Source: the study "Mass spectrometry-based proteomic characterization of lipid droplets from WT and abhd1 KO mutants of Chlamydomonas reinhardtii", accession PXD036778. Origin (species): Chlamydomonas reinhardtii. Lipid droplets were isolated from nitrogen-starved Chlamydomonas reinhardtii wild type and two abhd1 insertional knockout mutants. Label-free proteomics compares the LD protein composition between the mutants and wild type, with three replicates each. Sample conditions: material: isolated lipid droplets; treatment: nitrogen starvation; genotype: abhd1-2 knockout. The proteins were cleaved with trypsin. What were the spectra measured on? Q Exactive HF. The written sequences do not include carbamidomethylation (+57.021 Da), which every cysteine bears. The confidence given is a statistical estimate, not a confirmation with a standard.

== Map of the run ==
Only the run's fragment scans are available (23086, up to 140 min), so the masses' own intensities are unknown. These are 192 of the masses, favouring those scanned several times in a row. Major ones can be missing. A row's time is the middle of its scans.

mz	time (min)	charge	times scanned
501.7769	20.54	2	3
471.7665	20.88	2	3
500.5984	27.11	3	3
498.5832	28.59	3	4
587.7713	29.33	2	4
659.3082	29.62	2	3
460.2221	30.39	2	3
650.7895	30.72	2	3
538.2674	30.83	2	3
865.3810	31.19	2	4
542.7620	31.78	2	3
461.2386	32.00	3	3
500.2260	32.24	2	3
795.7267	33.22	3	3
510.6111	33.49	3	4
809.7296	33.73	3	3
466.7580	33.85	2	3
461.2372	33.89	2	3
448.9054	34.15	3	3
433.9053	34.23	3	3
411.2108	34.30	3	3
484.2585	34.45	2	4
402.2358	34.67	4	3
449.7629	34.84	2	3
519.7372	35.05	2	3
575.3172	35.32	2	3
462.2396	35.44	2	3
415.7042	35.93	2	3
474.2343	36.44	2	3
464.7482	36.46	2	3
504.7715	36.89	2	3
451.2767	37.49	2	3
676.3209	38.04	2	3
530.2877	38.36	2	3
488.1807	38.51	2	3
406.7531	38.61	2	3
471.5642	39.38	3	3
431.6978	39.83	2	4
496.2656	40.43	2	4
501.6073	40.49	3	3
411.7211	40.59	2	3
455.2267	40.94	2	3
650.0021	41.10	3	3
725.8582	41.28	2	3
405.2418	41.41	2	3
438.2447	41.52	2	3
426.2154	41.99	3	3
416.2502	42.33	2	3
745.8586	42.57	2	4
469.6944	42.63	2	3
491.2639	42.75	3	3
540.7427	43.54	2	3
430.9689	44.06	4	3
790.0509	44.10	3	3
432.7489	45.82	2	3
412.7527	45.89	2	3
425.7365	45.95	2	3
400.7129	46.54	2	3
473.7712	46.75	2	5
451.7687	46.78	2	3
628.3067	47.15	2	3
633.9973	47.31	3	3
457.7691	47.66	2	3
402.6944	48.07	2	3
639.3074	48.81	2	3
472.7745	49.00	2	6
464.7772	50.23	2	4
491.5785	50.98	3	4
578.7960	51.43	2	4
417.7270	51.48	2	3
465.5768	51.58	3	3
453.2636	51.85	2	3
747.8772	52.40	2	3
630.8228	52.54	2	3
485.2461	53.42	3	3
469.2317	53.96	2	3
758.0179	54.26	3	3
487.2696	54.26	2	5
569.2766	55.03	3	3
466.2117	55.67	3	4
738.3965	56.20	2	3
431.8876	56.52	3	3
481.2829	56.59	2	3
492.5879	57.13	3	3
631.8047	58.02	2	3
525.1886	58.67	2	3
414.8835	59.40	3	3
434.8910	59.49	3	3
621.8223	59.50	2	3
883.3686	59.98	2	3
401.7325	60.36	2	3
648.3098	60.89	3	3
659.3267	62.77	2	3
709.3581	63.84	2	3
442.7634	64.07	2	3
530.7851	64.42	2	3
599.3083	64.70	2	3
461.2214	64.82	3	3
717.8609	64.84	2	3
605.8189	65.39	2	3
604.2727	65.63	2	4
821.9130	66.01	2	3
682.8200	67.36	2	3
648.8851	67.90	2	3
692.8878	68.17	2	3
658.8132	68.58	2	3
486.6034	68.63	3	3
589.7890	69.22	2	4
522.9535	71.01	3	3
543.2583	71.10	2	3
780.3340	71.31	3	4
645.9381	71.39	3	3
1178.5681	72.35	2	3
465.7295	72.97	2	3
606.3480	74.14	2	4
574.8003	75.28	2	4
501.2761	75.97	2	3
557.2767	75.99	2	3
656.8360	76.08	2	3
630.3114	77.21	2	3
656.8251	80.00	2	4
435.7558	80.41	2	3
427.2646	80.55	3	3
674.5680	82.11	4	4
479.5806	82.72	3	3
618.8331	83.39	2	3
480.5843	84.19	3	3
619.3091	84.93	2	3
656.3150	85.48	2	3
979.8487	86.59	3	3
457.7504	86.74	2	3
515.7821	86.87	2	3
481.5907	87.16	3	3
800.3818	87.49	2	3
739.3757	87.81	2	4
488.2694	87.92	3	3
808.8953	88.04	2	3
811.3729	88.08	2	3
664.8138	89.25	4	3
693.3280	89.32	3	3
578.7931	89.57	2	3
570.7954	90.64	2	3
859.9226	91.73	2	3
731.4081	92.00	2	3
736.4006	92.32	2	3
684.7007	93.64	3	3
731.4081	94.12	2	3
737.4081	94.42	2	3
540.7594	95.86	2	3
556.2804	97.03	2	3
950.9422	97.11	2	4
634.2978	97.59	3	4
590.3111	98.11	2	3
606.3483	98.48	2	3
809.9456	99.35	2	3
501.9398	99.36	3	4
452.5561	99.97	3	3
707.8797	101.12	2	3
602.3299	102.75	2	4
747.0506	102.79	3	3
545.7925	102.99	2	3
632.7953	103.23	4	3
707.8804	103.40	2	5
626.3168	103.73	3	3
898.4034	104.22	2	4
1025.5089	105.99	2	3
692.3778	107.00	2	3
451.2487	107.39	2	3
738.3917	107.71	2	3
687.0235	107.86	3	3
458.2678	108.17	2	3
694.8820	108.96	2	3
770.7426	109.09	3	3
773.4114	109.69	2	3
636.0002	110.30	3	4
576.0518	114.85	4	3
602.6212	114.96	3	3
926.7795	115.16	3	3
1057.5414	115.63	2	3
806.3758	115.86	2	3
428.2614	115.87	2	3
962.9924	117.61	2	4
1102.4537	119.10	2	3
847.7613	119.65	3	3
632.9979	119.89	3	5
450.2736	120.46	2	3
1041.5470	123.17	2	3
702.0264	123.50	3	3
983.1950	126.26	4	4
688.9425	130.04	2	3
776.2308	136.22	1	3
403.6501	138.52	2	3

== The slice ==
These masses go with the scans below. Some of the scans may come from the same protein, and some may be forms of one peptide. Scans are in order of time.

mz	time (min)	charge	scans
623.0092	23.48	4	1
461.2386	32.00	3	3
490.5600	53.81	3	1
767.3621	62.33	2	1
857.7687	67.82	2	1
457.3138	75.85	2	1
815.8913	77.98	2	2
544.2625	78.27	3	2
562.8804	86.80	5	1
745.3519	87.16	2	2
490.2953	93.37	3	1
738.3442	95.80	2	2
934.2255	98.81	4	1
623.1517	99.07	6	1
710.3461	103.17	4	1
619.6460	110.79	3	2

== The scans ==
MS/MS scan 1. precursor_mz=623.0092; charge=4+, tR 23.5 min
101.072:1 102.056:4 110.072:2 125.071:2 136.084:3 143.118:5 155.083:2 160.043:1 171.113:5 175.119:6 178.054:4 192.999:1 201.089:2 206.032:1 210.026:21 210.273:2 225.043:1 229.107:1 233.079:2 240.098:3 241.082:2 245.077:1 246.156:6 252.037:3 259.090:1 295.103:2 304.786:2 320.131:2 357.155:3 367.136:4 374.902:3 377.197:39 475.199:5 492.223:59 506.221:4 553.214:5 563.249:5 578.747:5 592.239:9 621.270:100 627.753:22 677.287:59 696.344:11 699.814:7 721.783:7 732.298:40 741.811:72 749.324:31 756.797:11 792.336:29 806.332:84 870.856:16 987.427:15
ID: VAESAEREDHGGDEEEQEDMAR
Assignment confidence: firm, 99%
Explained peaks: y5 (621.270); b15++ (806.332); b14++ (741.811); y4 (492.223); b13++ (677.287); y6-NH3 (732.298); y3 (377.197); y6 (749.324); b16++ (870.856); b9 (987.427); y2 (246.156); y1 (175.119); b2 (171.113); y4-NH3 (475.199); a2 (143.118); internal-DHGG (367.136); Imm-E (102.056); Imm-H (110.072); internal-AE (201.089); Imm-Q (101.072); internal-ED (245.077)

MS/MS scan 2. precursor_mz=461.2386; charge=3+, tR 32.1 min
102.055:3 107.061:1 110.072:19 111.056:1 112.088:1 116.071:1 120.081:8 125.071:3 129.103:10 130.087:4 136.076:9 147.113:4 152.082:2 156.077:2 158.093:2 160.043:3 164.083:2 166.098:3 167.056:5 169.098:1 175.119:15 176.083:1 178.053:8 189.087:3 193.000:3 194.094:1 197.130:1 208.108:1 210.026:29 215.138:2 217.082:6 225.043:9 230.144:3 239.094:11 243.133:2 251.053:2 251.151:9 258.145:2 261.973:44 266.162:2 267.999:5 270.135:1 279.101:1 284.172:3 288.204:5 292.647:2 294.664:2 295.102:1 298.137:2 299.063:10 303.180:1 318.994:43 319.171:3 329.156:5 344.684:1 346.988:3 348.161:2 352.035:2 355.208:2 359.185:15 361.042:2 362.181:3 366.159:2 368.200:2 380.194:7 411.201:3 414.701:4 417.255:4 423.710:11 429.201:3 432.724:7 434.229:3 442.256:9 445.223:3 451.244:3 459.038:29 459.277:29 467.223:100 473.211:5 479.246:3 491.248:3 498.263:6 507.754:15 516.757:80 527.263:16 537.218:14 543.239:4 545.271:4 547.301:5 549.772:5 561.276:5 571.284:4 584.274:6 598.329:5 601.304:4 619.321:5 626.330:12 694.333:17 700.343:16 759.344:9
ID: HLEFVHTYAHK
Assignment confidence: firm, 99%
Explained peaks: Imm-H (110.072); b4 (527.263); b5 (626.330); y1-H2O (129.103); Imm-Y (136.076); b2 (251.151); Imm-F (120.081); b3 (380.194); b7++ (432.724); b9++ (549.772); y5 (619.321); y1 (147.113); y1-NH3 (130.087); y5-H2O (601.304); y2 (284.172); b3-H2O (362.181); Imm-E (102.055); y2-H2O (266.162); y3 (355.208)

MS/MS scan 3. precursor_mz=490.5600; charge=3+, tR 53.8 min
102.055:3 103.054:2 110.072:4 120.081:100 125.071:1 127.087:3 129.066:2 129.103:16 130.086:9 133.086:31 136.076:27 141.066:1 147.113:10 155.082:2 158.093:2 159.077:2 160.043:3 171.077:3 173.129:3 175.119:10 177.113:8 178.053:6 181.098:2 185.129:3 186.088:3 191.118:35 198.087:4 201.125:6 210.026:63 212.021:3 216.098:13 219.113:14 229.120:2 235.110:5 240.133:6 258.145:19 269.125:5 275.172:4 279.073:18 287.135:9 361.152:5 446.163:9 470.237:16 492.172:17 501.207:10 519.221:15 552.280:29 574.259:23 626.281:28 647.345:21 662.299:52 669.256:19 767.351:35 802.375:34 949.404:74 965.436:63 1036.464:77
ID: FASGAAYVEGGYQK with a sodium ion in place of a proton (+21.982 Da) (unlocalised)
Assignment confidence: good, 90%
Explained peaks: Imm-F (120.081); y9 (1036.464); y8 (965.436); a2 (191.118); y7 (802.375); y5 (552.280); y12++ (626.281); Imm-Y (136.076); y11-NH3++ (574.259); y2-NH3 (258.145); y1-H2O (129.103); b2 (219.113); internal-ASG (216.098); y1 (147.113); y1-NH3 (130.086); internal-ASGA (287.135); internal-AY (235.110); y2 (275.172); internal-ASG-H2O (198.087); internal-AS (159.077); internal-GA (129.066); internal-AS-H2O (141.066)

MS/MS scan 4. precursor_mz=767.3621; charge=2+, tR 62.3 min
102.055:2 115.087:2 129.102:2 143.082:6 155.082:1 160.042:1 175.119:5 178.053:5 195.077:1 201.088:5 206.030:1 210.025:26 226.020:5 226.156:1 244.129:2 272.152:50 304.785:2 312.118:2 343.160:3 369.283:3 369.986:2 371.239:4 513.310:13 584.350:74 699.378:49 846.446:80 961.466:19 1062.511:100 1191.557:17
ID: AAEAETDFN[Deamidated]AAAVPR
Assignment confidence: firm, 99%
Explained peaks: y10 (1062.511); y8 (846.446); y6 (584.350); y7 (699.378); y9 (961.466); y11 (1191.557); y5 (513.310); b2 (143.082); internal-AE (201.088); y1 (175.119); y3 (371.239); b4 (343.160); a2 (115.087); a3 (244.129); Imm-E (102.055)

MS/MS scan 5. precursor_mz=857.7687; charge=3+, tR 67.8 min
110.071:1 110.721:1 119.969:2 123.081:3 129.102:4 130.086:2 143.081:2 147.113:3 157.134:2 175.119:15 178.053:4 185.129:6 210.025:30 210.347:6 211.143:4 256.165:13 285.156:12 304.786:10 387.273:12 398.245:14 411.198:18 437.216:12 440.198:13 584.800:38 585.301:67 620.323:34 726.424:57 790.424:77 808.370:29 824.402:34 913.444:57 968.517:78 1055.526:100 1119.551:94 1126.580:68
ID: LAAAAAEGGKAAADAAAASGGQGM[Oxidation]AQLVR
Assignment confidence: good, 90%
Explained peaks: y11 (1119.551); y7 (790.424); y7-CH4SO (726.424); b14++ (584.800); b15++ (620.323); y1 (175.119); b5 (398.245); b3 (256.165); internal-AAAA (285.156); y3 (387.273); b2 (185.129); a2 (157.134)

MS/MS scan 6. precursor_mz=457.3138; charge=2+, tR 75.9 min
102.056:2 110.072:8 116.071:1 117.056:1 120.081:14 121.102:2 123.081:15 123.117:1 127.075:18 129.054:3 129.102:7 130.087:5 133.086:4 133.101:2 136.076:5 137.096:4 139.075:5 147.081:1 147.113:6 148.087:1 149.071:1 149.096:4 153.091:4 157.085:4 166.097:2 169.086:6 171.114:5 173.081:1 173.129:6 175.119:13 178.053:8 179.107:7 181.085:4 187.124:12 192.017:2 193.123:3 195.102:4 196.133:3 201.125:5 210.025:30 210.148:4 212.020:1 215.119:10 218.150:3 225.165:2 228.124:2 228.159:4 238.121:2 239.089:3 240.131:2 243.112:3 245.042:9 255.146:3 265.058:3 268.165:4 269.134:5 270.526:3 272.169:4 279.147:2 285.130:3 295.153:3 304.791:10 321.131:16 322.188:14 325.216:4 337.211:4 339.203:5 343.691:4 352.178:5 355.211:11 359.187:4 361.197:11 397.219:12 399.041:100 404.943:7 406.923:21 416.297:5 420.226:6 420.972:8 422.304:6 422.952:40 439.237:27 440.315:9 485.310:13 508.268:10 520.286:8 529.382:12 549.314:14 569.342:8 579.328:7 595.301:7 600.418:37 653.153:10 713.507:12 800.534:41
ID: LSLALKLR
Assignment confidence: firm, 99%
Explained peaks: y7 (800.534); y5 (600.418); y1 (175.119); y4 (529.382); y6 (713.507); a2 (173.129); y3 (416.297); b2 (201.125)

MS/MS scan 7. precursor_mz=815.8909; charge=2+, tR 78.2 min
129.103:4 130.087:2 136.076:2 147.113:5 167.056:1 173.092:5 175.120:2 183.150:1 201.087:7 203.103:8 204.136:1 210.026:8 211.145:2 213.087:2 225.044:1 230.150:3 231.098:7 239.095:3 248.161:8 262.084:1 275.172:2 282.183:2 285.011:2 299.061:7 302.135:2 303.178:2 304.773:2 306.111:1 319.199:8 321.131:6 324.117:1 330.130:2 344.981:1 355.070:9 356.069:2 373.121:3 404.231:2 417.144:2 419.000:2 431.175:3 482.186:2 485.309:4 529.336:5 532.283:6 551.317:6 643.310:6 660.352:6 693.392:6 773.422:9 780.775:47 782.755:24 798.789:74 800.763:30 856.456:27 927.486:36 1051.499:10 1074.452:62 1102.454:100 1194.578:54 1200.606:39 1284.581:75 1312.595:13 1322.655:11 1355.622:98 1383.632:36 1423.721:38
ID: unassigned

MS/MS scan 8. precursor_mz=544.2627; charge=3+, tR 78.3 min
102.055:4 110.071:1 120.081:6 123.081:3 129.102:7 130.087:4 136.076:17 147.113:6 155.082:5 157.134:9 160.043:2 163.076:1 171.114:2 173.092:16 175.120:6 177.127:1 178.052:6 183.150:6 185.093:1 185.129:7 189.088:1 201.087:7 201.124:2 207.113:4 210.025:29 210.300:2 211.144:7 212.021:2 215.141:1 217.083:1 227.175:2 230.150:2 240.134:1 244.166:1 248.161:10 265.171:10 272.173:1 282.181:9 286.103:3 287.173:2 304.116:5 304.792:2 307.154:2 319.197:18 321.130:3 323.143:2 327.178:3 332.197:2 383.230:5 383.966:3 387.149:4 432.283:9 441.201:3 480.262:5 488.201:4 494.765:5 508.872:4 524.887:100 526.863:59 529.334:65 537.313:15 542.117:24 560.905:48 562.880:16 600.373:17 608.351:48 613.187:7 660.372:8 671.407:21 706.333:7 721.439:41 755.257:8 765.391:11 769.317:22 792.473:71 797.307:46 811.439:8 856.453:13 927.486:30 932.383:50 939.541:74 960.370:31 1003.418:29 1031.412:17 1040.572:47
ID: AEETCLAYAAPLATK and a sodium ion in place of a proton (+21.982 Da), position not fixed by the fragments
Assignment confidence: good, 90%
Explained peaks: y5 (529.334); a8 (932.383); b7 (797.307); b8 (960.370); a9 (1003.418); a7 (769.317); y7 (671.407); y3 (319.197); b9 (1031.412); y6 (600.373); Imm-Y (136.076); a2 (173.092); y5++ (265.171); y2 (248.161); y4 (432.283); internal-APL (282.181); b5 (613.187); b2 (201.087); y1-H2O (129.102); y1 (147.113); internal-PLAT (383.230); Imm-E (102.055); y1-NH3 (130.087); y2-H2O (230.150); internal-AAP (240.134)

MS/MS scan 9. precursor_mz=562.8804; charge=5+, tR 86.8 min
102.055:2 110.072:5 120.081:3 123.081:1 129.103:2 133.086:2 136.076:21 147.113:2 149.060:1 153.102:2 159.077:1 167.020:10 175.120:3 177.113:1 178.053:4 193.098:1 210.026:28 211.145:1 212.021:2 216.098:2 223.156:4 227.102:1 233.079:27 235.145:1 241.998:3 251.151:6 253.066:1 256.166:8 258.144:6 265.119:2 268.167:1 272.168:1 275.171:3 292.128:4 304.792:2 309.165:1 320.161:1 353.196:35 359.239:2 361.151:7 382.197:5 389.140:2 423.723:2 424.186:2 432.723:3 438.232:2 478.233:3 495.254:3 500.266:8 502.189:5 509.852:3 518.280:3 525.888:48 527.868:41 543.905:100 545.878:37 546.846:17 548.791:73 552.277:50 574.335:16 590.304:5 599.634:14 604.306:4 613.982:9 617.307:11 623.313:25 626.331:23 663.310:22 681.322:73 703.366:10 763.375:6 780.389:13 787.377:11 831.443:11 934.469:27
Compared with scan 2, the neutral mass is about 1428.67 Da heavier. Shared peaks include that scan's b2, b5, b7++ and y1.
ID: HLEFVHTYAHKFASGAAYVEGGYQK
Assignment confidence: firm, 99%
Explained peaks: y6 (681.322); y5 (552.277); b17++ (934.469); b17+++ (623.313); b5 (626.331); y6-H2O (663.310); Imm-Y (136.076); b16+++ (599.634); y7 (780.389); b2 (251.151); y2-NH3 (258.144); b6++ (382.197); Imm-H (110.072); a2 (223.156); y2 (275.171); b7++ (432.723); y4-NH3 (478.233); Imm-F (120.081); y4 (495.254); b7-H2O++ (423.723); y1-H2O (129.103); y3 (438.232); y1 (147.113); internal-ASG (216.098); Imm-E (102.055)

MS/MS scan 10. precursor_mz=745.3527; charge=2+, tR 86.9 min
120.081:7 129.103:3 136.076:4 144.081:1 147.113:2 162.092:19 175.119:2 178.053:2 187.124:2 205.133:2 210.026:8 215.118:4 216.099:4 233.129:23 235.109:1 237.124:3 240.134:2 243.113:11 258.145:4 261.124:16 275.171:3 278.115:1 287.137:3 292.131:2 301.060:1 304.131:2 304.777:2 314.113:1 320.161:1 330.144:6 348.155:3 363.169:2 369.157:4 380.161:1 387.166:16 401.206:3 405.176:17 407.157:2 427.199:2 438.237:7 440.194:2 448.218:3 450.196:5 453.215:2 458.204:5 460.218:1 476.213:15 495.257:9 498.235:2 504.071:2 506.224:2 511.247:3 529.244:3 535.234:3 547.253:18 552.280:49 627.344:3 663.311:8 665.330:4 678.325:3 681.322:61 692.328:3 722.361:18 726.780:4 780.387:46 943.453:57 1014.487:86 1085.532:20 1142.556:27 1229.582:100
Compared with scan 3, this peptide measures about 20.03 Da heavier. Recurring here: that scan's y1, y2 and y5.
ID: [Acetyl]-FASGAAYVEGGYQK
Assignment confidence: fair, 75%
Explained peaks: y12 (1229.582); y9 (1014.487); y6 (681.322); y8 (943.453); y5 (552.280); y7 (780.387); y11 (1142.556); a2 (233.129); y10 (1085.532); a1 (162.092); b6 (547.253); b4 (405.176); b2 (261.124); b4-H2O (387.166); b5 (476.213); b2-H2O (243.113); y4 (495.257); y6-H2O (663.311); y3 (438.237); Imm-F (120.081); b3-H2O (330.144); b5-H2O (458.204); Imm-Y (136.076); y2-NH3 (258.145); internal-ASG (216.099); y2 (275.171); b3 (348.155); internal-ASGA (287.137); y1-H2O (129.103); a5 (448.218); b6-H2O (529.244); internal-EGGY (407.157); y1 (147.113); internal-YQ (292.131); internal-GAAY (363.169); internal-AY (235.109); a3 (320.161); internal-GGY (278.115)

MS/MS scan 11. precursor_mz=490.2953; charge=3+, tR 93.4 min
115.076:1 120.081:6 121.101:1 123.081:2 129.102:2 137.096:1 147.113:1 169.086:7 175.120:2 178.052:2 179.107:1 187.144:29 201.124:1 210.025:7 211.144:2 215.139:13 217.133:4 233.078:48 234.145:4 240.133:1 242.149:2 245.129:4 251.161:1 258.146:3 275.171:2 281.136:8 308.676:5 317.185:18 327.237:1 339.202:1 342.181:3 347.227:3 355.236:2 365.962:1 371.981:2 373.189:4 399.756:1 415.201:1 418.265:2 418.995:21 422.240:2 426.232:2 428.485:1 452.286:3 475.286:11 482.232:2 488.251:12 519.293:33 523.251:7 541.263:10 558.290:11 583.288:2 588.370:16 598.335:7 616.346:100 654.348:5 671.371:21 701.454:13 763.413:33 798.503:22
ID: KEVSNLPLIGAISK
Assignment confidence: firm, 99%
Explained peaks: y8 (798.503); b6 (671.371); y6 (588.370); y7 (701.454); y5 (475.286); b5 (558.290); b5-NH3 (541.263); b6-NH3 (654.348); y2 (234.145); b2 (258.146); internal-PLIGA (452.286); y3 (347.227); y1-H2O (129.102); internal-IGA (242.149); internal-LIGA (355.236); y4 (418.265); b4-H2O (426.232); y8++ (399.756); y1 (147.113); b2-H2O (240.133); b3-H2O (339.202); y4-NH3++ (201.124)
Probable second peptide in the scan: TLFPPFQK (2+, m/z 489.28): b2 (215.139); y2 (275.171); y3 (422.240); y4 (519.293); y5 (616.346); y6 (763.413)

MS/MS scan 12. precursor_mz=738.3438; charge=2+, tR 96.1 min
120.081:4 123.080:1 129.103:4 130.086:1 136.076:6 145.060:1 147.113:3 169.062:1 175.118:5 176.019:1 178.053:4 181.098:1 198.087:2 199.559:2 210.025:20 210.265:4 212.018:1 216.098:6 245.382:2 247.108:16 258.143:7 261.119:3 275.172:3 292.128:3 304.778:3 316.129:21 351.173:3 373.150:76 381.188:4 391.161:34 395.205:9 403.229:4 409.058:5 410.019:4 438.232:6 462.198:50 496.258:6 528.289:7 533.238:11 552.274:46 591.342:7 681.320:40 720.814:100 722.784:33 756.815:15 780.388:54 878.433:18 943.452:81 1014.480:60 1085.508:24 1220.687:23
Against scan 3, the neutral mass is about 6.01 Da heavier. The peaks in common include scan 3's y1, y2 and y5.
ID: [Formyl]-FASGAAYVEGGYQK
Assignment confidence: good, 90%
Explained peaks: y8 (943.452); b4-H2O (373.150); y9 (1014.480); y7 (780.388); b5 (462.198); y5 (552.274); y6 (681.320); b4 (391.161); b3-H2O (316.129); b2 (247.108); b6 (533.238); y2-NH3 (258.143); Imm-Y (136.076); internal-ASG (216.098); y3 (438.232); y1-H2O (129.103); Imm-F (120.081); y1 (147.113); y2 (275.172); internal-YQ (292.128); internal-ASG-H2O (198.087); internal-SG (145.060); y1-NH3 (130.086)

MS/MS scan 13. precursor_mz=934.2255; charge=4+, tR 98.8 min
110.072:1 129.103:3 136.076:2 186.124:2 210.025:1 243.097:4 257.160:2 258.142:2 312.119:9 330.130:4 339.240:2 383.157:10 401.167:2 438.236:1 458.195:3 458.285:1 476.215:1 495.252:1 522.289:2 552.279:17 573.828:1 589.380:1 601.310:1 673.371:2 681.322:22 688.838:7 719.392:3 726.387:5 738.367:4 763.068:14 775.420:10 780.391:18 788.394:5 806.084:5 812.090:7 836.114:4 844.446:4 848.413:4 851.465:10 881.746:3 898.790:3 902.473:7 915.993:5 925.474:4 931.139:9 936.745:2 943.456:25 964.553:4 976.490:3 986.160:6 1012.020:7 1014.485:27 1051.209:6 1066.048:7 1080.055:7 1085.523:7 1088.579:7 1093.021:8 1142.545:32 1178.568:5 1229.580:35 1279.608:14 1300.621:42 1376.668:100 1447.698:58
Compared with scan 9, this peptide measures about 923.51 Da heavier. Recurring here: that scan's y3, y4, y5, y6 and y7. Moved by the same mass, divided by the ion's charge: that scan's b17+++ to 931.139 (b26+++ here).
ID: [Acetyl]-AESAGKPLKHLEFVHTYAHKFASGAAYVEGGYQK
Assignment confidence: firm, 99%
Explained peaks: y14 (1447.698); y13 (1300.621); y12 (1229.580); y11 (1142.545); y9 (1014.485); y8 (943.456); y6 (681.322); y7 (780.391); y5 (552.279); b20+++ (763.068); b4-H2O (383.157); b14++ (775.420); b3-H2O (312.119); b26+++ (931.139); y20++ (1093.021); y10 (1085.523); b19++ (1080.055); b21+++ (812.090); y15++ (788.394); y16-NH3++ (848.413); b2 (243.097); b3 (330.130); y1-H2O (129.103); b5 (458.195); b4 (401.167); y2-H2O (257.160); internal-GK (186.124); y2-NH3 (258.142); Imm-Y (136.076); internal-KPL (339.240); b10-H2O++ (522.289); internal-PLKHL (589.380); y4 (495.252); y3 (438.236); Imm-H (110.072)

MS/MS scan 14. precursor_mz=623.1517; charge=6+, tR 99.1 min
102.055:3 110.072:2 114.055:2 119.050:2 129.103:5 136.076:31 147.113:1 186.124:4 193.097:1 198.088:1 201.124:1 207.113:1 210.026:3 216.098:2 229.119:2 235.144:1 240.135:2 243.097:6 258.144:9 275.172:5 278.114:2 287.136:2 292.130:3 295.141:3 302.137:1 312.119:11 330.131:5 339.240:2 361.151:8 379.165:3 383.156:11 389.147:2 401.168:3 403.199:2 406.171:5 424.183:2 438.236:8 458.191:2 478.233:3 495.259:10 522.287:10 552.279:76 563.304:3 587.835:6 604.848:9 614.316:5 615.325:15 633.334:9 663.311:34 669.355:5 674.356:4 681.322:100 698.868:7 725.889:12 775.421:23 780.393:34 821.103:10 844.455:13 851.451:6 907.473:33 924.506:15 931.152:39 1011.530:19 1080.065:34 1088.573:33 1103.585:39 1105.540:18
Same neutral mass as scan 13, in a different charge state and at about the same time. Shared peaks include scan 13's b14++, b19++, b26+++, y3, y4, y5, y6 and y7.
ID: [Acetyl]-AESAGKPLKHLEFVHTYAHKFASGAAYVEGGYQK
Assignment confidence: firm, 99%
Explained peaks: y6 (681.322); y5 (552.279); b26+++ (931.152); y7 (780.393); y6-H2O (663.311); b19++ (1080.065); b25+++ (907.473); Imm-Y (136.076); b14++ (775.421); b18++ (1011.530); b13++ (725.889); b3-H2O (312.119); b4-H2O (383.156); y4 (495.259); b10-H2O++ (522.287); y2-NH3 (258.144); y3 (438.236); b11++ (587.835); b2 (243.097); y2 (275.172); b3 (330.131); y1-H2O (129.103); internal-GGYQ (406.171); internal-GK (186.124); Imm-E (102.055); b4 (401.168); internal-YQ (292.130); y4-NH3 (478.233); internal-KPL (339.240); internal-GGY (278.114); internal-SAG (216.098); Imm-H (110.072); b5 (458.191); b1 (114.055); internal-ASGA (287.136); internal-VE (229.119); internal-VE-CO (201.124); y1 (147.113); internal-SAG-H2O (198.088); a3 (302.137)

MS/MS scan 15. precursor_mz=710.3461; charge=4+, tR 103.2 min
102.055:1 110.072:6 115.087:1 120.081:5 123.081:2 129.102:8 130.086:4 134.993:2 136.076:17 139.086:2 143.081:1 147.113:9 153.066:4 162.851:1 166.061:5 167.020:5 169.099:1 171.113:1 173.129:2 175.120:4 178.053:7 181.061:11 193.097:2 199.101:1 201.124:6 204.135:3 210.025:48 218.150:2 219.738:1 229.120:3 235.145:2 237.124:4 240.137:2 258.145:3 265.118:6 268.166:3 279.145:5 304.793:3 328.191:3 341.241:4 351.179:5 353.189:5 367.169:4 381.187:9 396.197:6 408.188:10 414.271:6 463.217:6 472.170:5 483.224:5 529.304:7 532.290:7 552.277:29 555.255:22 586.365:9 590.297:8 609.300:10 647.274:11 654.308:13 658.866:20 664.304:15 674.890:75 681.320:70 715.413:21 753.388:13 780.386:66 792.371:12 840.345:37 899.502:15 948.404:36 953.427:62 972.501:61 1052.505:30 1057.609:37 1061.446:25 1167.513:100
ID: [Formyl]-HLEFVHTYAHKFASGAAYVEGGYQK
Assignment confidence: speculative, 35%
Explained peaks: y6 (681.320); y7 (780.386); y5 (552.277); b4 (555.255); Imm-Y (136.076); b3 (408.188); y1 (147.113); y1-H2O (129.102); internal-AYVE (463.217); b6++ (396.197); Imm-H (110.072); b1 (166.061); b2 (279.145); Imm-F (120.081); y1-NH3 (130.086); y2-NH3 (258.145); Imm-E (102.055)

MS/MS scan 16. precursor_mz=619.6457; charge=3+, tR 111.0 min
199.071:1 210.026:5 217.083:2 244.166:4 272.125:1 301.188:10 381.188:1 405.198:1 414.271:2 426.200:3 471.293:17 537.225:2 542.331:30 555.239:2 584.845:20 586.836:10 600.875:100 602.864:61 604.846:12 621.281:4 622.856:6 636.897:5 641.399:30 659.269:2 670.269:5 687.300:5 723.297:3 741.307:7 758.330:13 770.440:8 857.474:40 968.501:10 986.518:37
ID: VGDATENALESEVAGLGPK
Assignment confidence: firm, 99%
Explained peaks: y9 (857.474); y10 (986.518); y6 (542.331); y7 (641.399); y5 (471.293); b8 (758.330); y10-H2O (968.501); y3 (301.188); y8 (770.440); b8-NH3 (741.307); b7-NH3 (670.269); b7 (687.300); y2 (244.166); b5-H2O (426.200); y4 (414.271); b6-H2O (555.239); internal-ES (217.083); b3 (272.125); internal-ES-H2O (199.071)

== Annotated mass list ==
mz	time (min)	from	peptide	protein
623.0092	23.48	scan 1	VAESAEREDHGGDEEEQEDMAR	SAM domain-containing protein (A0A2K3D937)
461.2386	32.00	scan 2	HLEFVHTYAHK	Uncharacterized protein (A0A2K3DF70)
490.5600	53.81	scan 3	FASGAAYVEGGYQK + a sodium ion in place of a proton (+21.982 Da) (site open)	Uncharacterized protein (A0A2K3DF70)
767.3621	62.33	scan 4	AAEAETDFN[Deamidated]AAAVPR	SAM domain-containing protein (A0A2K3D937)
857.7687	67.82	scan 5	LAAAAAEGGKAAADAAAASGGQGM[Oxidation]AQLVR	Phospholipid/glycerol acyltransferase domain-containing protein (A0A2K3CPD5)
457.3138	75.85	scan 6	LSLALKLR	Phospholipid/glycerol acyltransferase domain-containing protein (A0A2K3CPD5)
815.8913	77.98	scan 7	unassigned	-
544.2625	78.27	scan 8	AEETCLAYAAPLATK, carrying a sodium ion in place of a proton (+21.982 Da) at an undetermined site	Uncharacterized protein (A0A2K3DF70)
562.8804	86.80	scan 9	HLEFVHTYAHKFASGAAYVEGGYQK	Uncharacterized protein (A0A2K3DF70)
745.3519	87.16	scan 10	[Acetyl]-FASGAAYVEGGYQK (uncertain)	Uncharacterized protein (A0A2K3DF70), if the peptide is right
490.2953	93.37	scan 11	KEVSNLPLIGAISK	Phospholipid/glycerol acyltransferase domain-containing protein (A0A2K3CPD5)
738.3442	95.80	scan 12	[Formyl]-FASGAAYVEGGYQK	Uncharacterized protein (A0A2K3DF70)
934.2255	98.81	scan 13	[Acetyl]-AESAGKPLKHLEFVHTYAHKFASGAAYVEGGYQK	Uncharacterized protein (A0A2K3DF70)
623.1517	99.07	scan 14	[Acetyl]-AESAGKPLKHLEFVHTYAHKFASGAAYVEGGYQK	Uncharacterized protein (A0A2K3DF70)
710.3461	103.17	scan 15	[Formyl]-HLEFVHTYAHKFASGAAYVEGGYQK (only a guess)	Uncharacterized protein (A0A2K3DF70), if the peptide is right
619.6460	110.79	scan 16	VGDATENALESEVAGLGPK	SAM domain-containing protein (A0A2K3D937)

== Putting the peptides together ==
- Scans 1, 4 and 16: 3 peptides of SAM domain-containing protein (CHLRE_10g419950v5, A0A2K3D937). These scans cover residues 107-143 and 335-353 of its 576 residues.
- Scans 2, 3, 8, 9, 12, 13 and 14: 5 peptides of Uncharacterized protein (CHLRE_09g405500v5, A0A2K3DF70). These scans cover residues 2-35 and 51-65 of its 255 residues. Scans 10 and 15 may belong here too.
- Scans 5, 6 and 11: 3 peptides of Phospholipid/glycerol acyltransferase domain-containing protein (CHLRE_17g707300v5, A0A2K3CPD5). These scans cover residues 34-41, 156-169 and 182-210 of its 386 residues.